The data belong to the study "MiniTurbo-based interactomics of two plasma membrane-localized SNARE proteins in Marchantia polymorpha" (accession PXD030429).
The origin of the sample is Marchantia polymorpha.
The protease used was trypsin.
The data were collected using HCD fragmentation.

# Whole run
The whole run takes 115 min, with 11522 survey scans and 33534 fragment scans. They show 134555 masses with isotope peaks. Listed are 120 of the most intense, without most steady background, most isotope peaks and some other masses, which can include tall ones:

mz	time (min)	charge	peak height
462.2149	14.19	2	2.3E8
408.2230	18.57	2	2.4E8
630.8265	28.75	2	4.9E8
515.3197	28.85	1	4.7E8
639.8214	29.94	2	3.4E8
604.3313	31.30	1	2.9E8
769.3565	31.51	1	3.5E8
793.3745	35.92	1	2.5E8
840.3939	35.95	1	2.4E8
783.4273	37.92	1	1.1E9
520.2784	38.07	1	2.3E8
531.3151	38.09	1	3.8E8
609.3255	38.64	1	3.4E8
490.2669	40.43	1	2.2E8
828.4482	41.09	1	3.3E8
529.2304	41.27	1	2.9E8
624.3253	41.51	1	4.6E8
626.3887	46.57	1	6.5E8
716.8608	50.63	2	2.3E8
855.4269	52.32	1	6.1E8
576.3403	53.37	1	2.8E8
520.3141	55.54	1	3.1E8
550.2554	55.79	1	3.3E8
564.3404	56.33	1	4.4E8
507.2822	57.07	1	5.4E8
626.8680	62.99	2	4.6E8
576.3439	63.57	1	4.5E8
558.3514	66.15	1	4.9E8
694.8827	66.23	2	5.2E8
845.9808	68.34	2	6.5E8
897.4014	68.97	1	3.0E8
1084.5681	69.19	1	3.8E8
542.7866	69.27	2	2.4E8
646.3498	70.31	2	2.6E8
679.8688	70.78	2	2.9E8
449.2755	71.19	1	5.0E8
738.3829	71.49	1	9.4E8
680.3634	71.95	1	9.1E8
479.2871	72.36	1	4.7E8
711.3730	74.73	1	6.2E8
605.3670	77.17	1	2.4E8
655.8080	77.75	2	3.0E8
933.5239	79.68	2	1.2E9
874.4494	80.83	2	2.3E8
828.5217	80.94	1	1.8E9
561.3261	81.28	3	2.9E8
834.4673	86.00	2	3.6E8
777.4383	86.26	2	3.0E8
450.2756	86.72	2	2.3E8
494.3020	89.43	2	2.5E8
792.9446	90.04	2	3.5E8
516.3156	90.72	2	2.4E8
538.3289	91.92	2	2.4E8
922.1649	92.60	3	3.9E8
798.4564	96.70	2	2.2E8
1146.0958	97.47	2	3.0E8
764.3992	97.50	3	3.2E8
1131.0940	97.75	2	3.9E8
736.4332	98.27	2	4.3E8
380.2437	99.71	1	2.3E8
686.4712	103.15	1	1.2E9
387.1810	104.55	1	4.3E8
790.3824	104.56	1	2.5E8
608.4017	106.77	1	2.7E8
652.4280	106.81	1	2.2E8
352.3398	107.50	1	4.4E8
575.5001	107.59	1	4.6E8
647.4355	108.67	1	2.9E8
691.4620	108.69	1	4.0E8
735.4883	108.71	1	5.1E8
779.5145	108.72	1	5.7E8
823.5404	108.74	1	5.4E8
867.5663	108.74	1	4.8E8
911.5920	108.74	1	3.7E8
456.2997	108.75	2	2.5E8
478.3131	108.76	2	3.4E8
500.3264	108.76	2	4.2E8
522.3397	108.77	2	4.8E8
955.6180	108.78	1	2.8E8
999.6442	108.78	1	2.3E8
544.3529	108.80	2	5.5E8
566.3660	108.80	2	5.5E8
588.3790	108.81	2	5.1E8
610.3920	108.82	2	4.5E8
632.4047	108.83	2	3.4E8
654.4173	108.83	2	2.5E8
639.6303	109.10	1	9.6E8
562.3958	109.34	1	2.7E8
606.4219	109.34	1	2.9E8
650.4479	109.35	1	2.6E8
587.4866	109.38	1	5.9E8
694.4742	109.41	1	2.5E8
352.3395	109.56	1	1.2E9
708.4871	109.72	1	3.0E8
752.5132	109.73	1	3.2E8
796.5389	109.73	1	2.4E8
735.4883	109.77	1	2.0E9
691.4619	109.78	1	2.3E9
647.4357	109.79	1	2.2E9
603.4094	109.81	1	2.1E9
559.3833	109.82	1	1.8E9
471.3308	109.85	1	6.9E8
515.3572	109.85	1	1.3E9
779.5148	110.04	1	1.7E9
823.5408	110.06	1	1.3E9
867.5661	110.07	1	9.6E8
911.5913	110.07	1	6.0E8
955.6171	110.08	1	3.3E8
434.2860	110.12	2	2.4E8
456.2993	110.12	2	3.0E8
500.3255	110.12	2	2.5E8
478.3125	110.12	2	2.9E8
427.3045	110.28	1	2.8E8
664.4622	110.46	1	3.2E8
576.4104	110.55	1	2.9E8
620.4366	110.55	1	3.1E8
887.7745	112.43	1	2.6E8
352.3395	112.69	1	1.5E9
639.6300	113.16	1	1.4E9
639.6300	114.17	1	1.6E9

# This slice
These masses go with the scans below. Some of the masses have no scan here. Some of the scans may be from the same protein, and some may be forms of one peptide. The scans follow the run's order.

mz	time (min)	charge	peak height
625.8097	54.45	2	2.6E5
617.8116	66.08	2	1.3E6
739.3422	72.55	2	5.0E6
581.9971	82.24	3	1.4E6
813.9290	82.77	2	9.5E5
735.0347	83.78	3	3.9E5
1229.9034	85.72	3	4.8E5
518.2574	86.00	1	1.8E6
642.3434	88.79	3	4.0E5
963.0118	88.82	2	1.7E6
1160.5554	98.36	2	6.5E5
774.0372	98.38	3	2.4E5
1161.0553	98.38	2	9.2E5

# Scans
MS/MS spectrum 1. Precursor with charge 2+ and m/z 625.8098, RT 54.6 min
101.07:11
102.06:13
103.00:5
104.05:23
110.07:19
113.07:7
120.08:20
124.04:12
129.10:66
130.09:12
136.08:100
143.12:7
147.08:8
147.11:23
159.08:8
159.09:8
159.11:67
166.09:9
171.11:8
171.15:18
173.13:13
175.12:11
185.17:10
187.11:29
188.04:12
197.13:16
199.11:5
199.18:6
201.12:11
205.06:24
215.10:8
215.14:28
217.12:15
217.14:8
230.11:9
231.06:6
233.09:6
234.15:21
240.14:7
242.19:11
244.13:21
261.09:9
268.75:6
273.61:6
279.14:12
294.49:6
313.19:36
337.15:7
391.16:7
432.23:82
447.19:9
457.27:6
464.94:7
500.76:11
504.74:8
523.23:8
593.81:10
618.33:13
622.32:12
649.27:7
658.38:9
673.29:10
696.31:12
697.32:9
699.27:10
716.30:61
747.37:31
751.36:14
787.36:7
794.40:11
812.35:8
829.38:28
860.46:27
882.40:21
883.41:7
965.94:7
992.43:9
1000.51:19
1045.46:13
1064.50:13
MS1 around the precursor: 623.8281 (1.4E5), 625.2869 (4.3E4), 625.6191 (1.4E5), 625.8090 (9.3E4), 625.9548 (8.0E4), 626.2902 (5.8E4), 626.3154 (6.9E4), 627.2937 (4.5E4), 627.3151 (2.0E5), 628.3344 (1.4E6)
Proposed peptides:
#1 SVGM(+15.99)IESVPGMK [firm]
From: Thiamine thiazole synthase, chloroplastic (THI1, A0A176WS53)
Marked peaks: y1 (147.11), y4 (432.23), y6 (618.33), y7 (747.37), y8 (860.46), y10 (1064.50), b2 (187.11), b3 (244.13), b4 (391.16), y1-H2O (129.10), y1-NH3 (130.09), a2 (159.11), parent-CH4SO²⁺ (593.81), int GM(+15.99)IE (447.19), immonium E (102.06), immonium M (104.05)

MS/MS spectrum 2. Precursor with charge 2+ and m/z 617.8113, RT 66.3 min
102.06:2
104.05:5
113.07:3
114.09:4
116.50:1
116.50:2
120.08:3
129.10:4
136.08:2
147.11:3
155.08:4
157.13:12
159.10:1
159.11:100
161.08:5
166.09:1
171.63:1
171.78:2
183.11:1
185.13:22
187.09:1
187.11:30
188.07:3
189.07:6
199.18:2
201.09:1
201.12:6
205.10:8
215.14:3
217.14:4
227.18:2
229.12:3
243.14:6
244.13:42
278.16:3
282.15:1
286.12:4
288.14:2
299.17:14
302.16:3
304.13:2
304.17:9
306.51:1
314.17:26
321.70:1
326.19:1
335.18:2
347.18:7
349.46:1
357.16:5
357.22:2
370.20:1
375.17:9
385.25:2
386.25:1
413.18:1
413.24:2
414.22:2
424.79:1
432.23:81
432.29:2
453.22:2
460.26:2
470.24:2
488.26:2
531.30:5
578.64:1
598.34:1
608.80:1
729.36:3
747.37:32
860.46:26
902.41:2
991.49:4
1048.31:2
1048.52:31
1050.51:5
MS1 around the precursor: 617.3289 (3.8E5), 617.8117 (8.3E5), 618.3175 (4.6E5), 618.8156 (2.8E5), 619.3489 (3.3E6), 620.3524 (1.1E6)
Against scan 1, the neutral mass is about 16.00 Da lighter. The peaks in common include that scan's b2, b3, y1, y4, y7 and y8. Moved by the same mass: scan 1's b4 to 375.17, y10 to 1048.52.
Proposed peptides:
#1 SVGMIESVPGMK [firm]
From: Thiamine thiazole synthase, chloroplastic (THI1, A0A176WS53)
Marked peaks: y1 (147.11), y2 (278.16), y3 (335.18), y4 (432.23), y5 (531.30), y7 (747.37), y8 (860.46), y9 (991.49), y10 (1048.52), b2 (187.11), b3 (244.13), b4 (375.17), b5 (488.26), y1-H2O (129.10), y7-H2O (729.36), b4-H2O (357.16), b5-H2O (470.24), a2 (159.11), a4 (347.18), a5 (460.26), parent-H2O²⁺ (608.80), int PG (155.08), int GM-CO (161.08), int GM (189.07), int IE-CO (215.14), int IE (243.14), int PGM (286.12), int VGM (288.14), int GMI (302.16), immonium E (102.06), immonium M (104.05)

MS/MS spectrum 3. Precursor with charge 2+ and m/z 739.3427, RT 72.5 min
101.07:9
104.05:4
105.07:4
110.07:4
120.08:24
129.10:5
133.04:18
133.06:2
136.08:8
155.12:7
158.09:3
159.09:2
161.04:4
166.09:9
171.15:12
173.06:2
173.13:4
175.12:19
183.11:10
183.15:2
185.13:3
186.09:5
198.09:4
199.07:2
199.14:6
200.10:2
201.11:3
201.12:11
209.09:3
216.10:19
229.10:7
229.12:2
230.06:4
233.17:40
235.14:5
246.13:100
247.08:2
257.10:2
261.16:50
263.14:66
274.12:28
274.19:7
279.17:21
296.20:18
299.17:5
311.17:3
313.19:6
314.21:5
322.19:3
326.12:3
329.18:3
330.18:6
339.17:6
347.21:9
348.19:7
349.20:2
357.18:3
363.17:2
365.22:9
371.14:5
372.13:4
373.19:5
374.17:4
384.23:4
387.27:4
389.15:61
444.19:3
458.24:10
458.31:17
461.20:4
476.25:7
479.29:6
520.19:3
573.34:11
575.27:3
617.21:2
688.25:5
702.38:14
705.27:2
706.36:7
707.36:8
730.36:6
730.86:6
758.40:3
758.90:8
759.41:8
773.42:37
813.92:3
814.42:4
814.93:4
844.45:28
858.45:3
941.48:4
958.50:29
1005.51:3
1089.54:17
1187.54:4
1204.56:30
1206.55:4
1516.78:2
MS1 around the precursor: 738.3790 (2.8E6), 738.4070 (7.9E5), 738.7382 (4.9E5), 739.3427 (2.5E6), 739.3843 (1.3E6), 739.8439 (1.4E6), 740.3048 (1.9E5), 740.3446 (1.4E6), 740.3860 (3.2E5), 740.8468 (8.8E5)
Proposed peptides:
#1 C(+57.02)LDMNAAEDAIVR [firm]
From: Thiamine thiazole synthase, chloroplastic (THI1, A0A176WS53)
Marked peaks: y1 (175.12), y2 (274.19), y3 (387.27), y4 (458.31), y5 (573.34), y6 (702.38), y7 (773.42), y8 (844.45), y9 (958.50), y10 (1089.54), y11 (1204.56), b2 (274.12), b3 (389.15), b4 (520.19), b6 (705.27), y1-NH3 (158.09), y9-NH3 (941.48), y11-NH3 (1187.54), b3-H2O (371.14), b5-NH3 (617.21), b6-NH3 (688.25), a1 (133.04), a2 (246.13), int AI (185.13), int NA (186.09), int LD-CO (201.12), int LD (229.12), int DM (247.08), immonium M (104.05)

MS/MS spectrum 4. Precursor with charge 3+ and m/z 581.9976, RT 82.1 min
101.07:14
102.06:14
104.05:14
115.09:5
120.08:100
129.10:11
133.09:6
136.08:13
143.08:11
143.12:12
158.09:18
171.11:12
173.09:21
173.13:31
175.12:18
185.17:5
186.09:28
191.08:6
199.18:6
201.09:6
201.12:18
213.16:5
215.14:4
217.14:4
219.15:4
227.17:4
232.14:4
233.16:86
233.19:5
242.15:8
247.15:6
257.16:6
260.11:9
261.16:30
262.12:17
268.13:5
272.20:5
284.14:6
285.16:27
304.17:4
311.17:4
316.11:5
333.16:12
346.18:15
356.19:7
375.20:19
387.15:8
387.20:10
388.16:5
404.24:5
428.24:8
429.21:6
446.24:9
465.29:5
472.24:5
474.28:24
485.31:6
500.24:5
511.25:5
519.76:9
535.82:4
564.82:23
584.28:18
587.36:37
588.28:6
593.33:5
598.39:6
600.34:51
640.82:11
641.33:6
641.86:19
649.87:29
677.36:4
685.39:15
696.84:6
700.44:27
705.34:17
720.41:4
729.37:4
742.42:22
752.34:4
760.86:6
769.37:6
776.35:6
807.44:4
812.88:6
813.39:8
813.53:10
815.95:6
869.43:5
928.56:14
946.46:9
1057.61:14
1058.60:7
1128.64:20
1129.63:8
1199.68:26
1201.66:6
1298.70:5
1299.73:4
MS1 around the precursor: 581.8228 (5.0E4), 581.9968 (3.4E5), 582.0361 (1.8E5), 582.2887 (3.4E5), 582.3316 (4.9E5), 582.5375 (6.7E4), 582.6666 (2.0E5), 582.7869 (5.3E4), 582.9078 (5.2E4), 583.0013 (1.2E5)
Proposed peptides:
#1 LFNAVAAEDLIIKNGR [firm]
From: Thiamine thiazole synthase, chloroplastic (THI1, A0A176WS53)
Marked peaks: y1 (175.12), y2 (232.14), y3 (346.18), y4 (474.28), y5 (587.36), y6 (700.44), y7 (813.53), y8 (928.56), y9 (1057.61), y10 (1128.64), y10²⁺ (564.82), y11 (1199.68), y11²⁺ (600.34), y12²⁺ (649.87), y13²⁺ (685.39), y14²⁺ (742.42), y15²⁺ (815.95), b2 (261.16), b3 (375.20), b4 (446.24), y1-NH3 (158.09), y15-NH3²⁺ (807.44), a2 (233.16), int AA-CO (115.09), int AA (143.08), int AV-CO (143.12), int AV (171.11), int AE-CO (173.09), int NA (186.09), int LI-CO (199.18), int AE (201.09), int LI (227.17), int AVA (242.15), int FN (262.12), int NAV (285.16), int AED (316.11), int FNA (333.16), int NAVA (356.19), int AAED (387.15), immonium E (102.06), immonium F (120.08)

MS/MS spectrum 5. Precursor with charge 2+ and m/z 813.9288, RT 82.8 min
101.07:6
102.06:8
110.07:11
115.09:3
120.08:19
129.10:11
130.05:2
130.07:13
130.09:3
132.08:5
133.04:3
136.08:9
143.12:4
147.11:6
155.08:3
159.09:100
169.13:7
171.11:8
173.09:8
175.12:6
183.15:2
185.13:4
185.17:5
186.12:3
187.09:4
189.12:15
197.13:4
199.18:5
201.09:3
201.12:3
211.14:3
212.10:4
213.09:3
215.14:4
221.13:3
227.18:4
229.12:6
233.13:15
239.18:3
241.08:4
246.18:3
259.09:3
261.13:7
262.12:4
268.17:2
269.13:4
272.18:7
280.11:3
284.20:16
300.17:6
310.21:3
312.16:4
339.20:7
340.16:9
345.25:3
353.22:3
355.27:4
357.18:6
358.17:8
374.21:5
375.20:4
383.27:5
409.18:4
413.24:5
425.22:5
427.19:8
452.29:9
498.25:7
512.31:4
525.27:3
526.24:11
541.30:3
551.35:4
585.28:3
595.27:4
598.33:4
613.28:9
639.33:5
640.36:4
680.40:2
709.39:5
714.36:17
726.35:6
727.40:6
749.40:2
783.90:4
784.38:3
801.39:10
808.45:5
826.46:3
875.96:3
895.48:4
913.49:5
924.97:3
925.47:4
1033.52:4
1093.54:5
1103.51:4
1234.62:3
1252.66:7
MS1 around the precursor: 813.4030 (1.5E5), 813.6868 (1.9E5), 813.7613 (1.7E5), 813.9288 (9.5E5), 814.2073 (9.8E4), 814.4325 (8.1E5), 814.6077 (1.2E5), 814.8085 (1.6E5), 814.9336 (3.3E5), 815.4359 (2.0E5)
Proposed peptides:
#1 VAIVEQSVSPGGGAWLG [firm]
From: Thiamine thiazole synthase, chloroplastic (THI1, A0A176WS53)
Marked peaks: y2 (189.12), y3 (375.20), y8 (714.36), y9 (801.39), b2 (171.11), b3 (284.20), b4 (383.27), b5 (512.31), b6 (640.36), b7 (727.40), b8 (826.46), b9 (913.49), b14 (1252.66), b7-H2O (709.39), b8-H2O (808.45), b9-H2O (895.48), a2 (143.12), a4 (355.27), int PGG (212.10), int PGGG (269.13), int PGGGA (340.16), int VEQ (357.18), int AIVE (413.24), int PGGGAW (526.24), immonium Q (101.07), immonium E (102.06), immonium W (159.09)

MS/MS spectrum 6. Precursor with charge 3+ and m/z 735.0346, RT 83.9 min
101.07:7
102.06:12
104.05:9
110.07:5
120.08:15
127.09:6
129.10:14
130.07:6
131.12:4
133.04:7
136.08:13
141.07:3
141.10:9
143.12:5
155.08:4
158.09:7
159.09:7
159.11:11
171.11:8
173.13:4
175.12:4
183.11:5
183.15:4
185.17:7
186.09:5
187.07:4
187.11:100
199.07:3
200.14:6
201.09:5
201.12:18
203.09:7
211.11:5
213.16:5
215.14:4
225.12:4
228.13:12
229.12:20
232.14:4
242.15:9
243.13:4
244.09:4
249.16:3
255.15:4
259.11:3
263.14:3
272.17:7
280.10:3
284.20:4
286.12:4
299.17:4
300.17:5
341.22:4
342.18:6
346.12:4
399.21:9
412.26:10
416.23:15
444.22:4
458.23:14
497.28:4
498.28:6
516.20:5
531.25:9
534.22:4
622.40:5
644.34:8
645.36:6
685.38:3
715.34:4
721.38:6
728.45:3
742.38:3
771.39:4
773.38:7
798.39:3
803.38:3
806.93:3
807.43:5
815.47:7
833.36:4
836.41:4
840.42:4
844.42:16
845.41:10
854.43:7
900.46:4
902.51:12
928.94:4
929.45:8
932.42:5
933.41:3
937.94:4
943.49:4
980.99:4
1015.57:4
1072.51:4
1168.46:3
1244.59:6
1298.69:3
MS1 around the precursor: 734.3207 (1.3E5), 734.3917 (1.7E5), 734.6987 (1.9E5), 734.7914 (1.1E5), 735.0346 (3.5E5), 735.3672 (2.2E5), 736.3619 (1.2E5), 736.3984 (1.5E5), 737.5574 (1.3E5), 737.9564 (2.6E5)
Proposed peptides:
#1 EVVPGM(+15.99)IVTGMEVAEIDGSPR selected as M+1 [fair]
#2 EVVPGMIVTGM(+15.99)EVAEIDGSPR selected as M+1 [speculative]
Same sequence; the site is what is uncertain.
From: Thiamine thiazole synthase, chloroplastic (THI1, A0A176WS53)
Marked peaks for the leading candidate: y1 (175.12), y2 (272.17), y4 (416.23), y5 (531.25), y6 (644.34), y7 (773.38), y8 (844.42), y9 (943.49), b2 (229.12), b7 (742.38), y1-NH3 (158.09), y2-NH3 (255.15), y3-NH3 (342.18), y4-NH3 (399.21), y18-H2O²⁺ (928.94), y18-NH3²⁺ (929.45), b2-H2O (211.11), a1 (102.06), a2 (201.12), immonium M (104.05)

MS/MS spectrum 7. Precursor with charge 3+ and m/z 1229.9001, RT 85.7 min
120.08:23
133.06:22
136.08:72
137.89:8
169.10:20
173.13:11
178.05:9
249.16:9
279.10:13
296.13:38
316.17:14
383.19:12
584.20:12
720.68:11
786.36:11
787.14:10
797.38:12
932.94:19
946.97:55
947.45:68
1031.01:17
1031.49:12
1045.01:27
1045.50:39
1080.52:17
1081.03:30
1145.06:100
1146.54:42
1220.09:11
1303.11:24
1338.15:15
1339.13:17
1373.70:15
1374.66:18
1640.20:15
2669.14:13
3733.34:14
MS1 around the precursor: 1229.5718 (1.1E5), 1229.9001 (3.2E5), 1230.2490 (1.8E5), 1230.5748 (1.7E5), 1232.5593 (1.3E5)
Proposed peptides:
#1 GFGSEFRFPDRPAQTAGAPVAEPAFAAADDDDLYN selected as M+2 [tentative]
#2 GFGSEFRFPDRPAQ(+0.98)TAGAPVAEPAFAAADDDDLYN selected as M+1 [speculative]
The 1 Da shift has two readings: isotope or deamidation.
From: Uncharacterized protein (Mp_1g02450, A0AAF6AKQ7), if the peptide is right
Marked peaks for the leading candidate: y1 (133.06), y2 (296.13), b18²⁺ (946.97), b20²⁺ (1045.01), b21²⁺ (1080.52), b22²⁺ (1145.06), b26²⁺ (1338.15), b27²⁺ (1373.70), y2-NH3 (279.10), b24-H2O²⁺ (1220.09), int PA (169.10), int PAF (316.17), immonium F (120.08), immonium Y (136.08), b20²⁺ isotope (1045.50), b21²⁺ isotope (1081.03)

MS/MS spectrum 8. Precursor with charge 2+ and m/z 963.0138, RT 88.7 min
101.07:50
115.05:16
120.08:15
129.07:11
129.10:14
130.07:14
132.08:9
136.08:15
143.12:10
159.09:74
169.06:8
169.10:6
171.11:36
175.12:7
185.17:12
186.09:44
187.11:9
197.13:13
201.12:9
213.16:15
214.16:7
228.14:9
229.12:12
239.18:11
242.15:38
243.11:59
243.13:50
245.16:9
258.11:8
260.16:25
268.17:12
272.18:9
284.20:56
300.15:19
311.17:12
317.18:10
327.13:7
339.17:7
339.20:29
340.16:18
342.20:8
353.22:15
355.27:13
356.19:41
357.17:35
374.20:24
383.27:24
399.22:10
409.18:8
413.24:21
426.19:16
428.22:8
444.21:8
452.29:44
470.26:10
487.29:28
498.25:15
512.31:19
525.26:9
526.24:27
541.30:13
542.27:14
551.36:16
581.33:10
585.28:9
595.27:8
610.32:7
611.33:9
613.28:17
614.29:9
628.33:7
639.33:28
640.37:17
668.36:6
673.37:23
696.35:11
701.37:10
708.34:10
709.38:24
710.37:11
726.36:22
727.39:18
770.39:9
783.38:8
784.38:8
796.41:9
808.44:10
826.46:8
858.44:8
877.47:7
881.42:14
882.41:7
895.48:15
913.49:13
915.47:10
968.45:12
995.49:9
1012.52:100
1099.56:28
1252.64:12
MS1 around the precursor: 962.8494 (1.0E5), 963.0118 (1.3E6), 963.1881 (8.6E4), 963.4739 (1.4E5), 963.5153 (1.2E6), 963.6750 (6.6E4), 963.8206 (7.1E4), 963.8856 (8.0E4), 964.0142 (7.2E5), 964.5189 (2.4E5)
Compared with scan 5, this peptide measures about 298.17 Da heavier. Shared peaks include scan 5's b2, b3, b4, b5, b6 and b8. Moved by the same mass: scan 5's y2 to 487.29 (y5 here), y3 to 673.37 (y6 here), y8 to 1012.52 (y11 here), y9 to 1099.56 (y12 here).
Proposed peptides:
#1 VAIVEQSVSPGGGAWLGGQL [firm]
From: Thiamine thiazole synthase, chloroplastic (THI1, A0A176WS53)
Marked peaks: y2 (260.16), y3 (317.18), y4 (374.20), y5 (487.29), y6 (673.37), y10 (915.47), y11 (1012.52), y12 (1099.56), b2 (171.11), b3 (284.20), b4 (383.27), b5 (512.31), b6 (640.37), b8 (826.46), y2-H2O (242.15), y2-NH3 (243.13), y3-NH3 (300.15), y4-H2O (356.19), y4-NH3 (357.17), y5-NH3 (470.26), y11-NH3 (995.49), b7-H2O (709.38), b7-NH3 (710.37), b9-H2O (895.48), a2 (143.12), a4 (355.27), int GG (115.05), int GA (129.07), int SV-H2O (169.10), int IV-CO (185.17), int GQ (186.09), int SV (187.11), int VE-CO (201.12), int IV (213.16), int LGG (228.14), int VE (229.12), int GGQ (243.11), int EQ (258.11), int PGGGA (340.16), int IVE (342.20), int AIVE (413.24), int VEQS (444.21), int PGGGAW (526.24), immonium Q (101.07), immonium W (159.09)

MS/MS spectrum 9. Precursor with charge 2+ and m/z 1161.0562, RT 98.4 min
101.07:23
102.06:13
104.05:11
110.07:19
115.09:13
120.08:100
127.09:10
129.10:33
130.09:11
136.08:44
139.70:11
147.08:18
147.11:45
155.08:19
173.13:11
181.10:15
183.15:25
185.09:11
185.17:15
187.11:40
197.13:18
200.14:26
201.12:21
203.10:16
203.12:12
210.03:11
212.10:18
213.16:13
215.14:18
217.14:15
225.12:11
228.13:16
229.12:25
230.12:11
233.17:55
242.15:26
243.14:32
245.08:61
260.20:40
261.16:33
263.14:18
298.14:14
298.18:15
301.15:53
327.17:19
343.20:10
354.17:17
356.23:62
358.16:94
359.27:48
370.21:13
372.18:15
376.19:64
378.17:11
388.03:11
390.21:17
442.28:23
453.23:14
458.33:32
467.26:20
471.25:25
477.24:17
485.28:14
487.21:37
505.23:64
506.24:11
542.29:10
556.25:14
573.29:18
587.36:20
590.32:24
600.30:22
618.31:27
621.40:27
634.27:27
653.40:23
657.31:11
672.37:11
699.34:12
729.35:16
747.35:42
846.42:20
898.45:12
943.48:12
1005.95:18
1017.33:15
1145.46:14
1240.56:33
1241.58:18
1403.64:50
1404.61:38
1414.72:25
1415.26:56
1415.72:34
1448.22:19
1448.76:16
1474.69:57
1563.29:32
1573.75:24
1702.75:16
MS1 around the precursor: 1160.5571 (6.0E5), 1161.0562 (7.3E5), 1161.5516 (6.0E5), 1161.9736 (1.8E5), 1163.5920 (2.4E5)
Proposed peptides:
#1 FLDELEVAYDEMEDYVVIK selected as M+1 [firm]
From: Thiamine thiazole synthase, chloroplastic (THI1, A0A176WS53)
Marked peaks: y1 (147.11), y2 (260.20), y3 (359.27), y4 (458.33), y5 (621.40), y10 (1240.56), y11 (1403.64), y12 (1474.69), y13 (1573.75), b2 (261.16), b3 (376.19), b4 (505.23), b5 (618.31), b6 (747.35), b7 (846.42), y1-H2O (129.10), y1-NH3 (130.09), b4-H2O (487.21), b5-H2O (600.30), b6-H2O (729.35), a2 (233.17), a4 (477.24), a5 (590.32), int LDE (358.16), int DYV (378.17), immonium E (102.06), immonium M (104.05), immonium F (120.08), immonium Y (136.08)

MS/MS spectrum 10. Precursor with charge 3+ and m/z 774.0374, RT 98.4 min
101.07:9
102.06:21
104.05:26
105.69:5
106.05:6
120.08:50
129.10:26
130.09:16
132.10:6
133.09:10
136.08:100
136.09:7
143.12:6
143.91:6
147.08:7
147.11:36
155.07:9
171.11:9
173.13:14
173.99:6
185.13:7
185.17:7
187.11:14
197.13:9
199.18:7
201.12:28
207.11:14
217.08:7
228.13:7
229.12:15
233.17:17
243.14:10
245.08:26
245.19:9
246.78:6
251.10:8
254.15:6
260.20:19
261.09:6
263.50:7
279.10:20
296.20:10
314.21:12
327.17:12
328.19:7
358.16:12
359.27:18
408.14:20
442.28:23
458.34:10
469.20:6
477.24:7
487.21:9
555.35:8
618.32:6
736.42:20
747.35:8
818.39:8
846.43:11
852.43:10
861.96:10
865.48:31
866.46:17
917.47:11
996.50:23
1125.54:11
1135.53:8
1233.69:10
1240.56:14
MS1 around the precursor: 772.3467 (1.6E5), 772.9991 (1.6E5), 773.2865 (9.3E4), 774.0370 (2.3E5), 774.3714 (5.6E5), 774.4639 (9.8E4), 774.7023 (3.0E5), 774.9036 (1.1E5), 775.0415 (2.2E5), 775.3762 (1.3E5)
Proposed peptides:
#1 FLDELEVAYDEMEDYVVIK [firm]
From: Thiamine thiazole synthase, chloroplastic (THI1, A0A176WS53)
Marked peaks: y1 (147.11), y2 (260.20), y3 (359.27), y4 (458.34), y6 (736.42), y7 (865.48), y8 (996.50), y9 (1125.54), y10 (1240.56), b5 (618.32), b6 (747.35), b7 (846.43), b8 (917.47), y1-H2O (129.10), y1-NH3 (130.09), b4-H2O (487.21), a2 (233.17), int VA-CO (143.12), int VA (171.11), int LD-CO (201.12), int DE-CO (217.08), int LD (229.12), int EL (243.14), int DE (245.08), int YD-CO (251.10), int EM (261.09), int YD (279.10), int LDE (358.16), int YDE (408.14), immonium E (102.06), immonium M (104.05), immonium F (120.08), immonium Y (136.08)

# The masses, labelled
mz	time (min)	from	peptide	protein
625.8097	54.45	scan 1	SVGM(+15.99)IESVPGMK	THI1
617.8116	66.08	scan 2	SVGMIESVPGMK	THI1
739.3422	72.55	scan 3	C(+57.02)LDMNAAEDAIVR	THI1
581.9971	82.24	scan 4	LFNAVAAEDLIIKNGR	THI1
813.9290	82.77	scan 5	VAIVEQSVSPGGGAWLG	THI1
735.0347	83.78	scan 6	EVVPGM(+15.99)IVTGMEVAEIDGSPR selected as M+1 (site uncertain)	THI1
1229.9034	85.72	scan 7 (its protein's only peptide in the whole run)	GFGSEFRFPDRPAQTAGAPVAEPAFAAADDDDLYN selected as M+2 (uncertain)	Uncharacterized protein (A0AAF6AKQ7), if the peptide is right (rests on one peptide)
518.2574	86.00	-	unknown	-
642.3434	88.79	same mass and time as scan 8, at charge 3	VAIVEQSVSPGGGAWLGGQL	THI1
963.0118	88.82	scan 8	VAIVEQSVSPGGGAWLGGQL	THI1
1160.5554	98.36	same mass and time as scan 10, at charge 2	FLDELEVAYDEMEDYVVIK	THI1
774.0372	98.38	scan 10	FLDELEVAYDEMEDYVVIK	THI1
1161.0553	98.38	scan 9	FLDELEVAYDEMEDYVVIK selected as M+1	THI1

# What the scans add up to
- Scans 1, 2, 3, 4, 5, 6, 8, 9 and 10: 7 peptides of Thiamine thiazole synthase, chloroplastic (THI1, A0A176WS53). These scans cover residues 120-139, 152-170, 191-206, 257-281 and 285-305 of its 359 residues.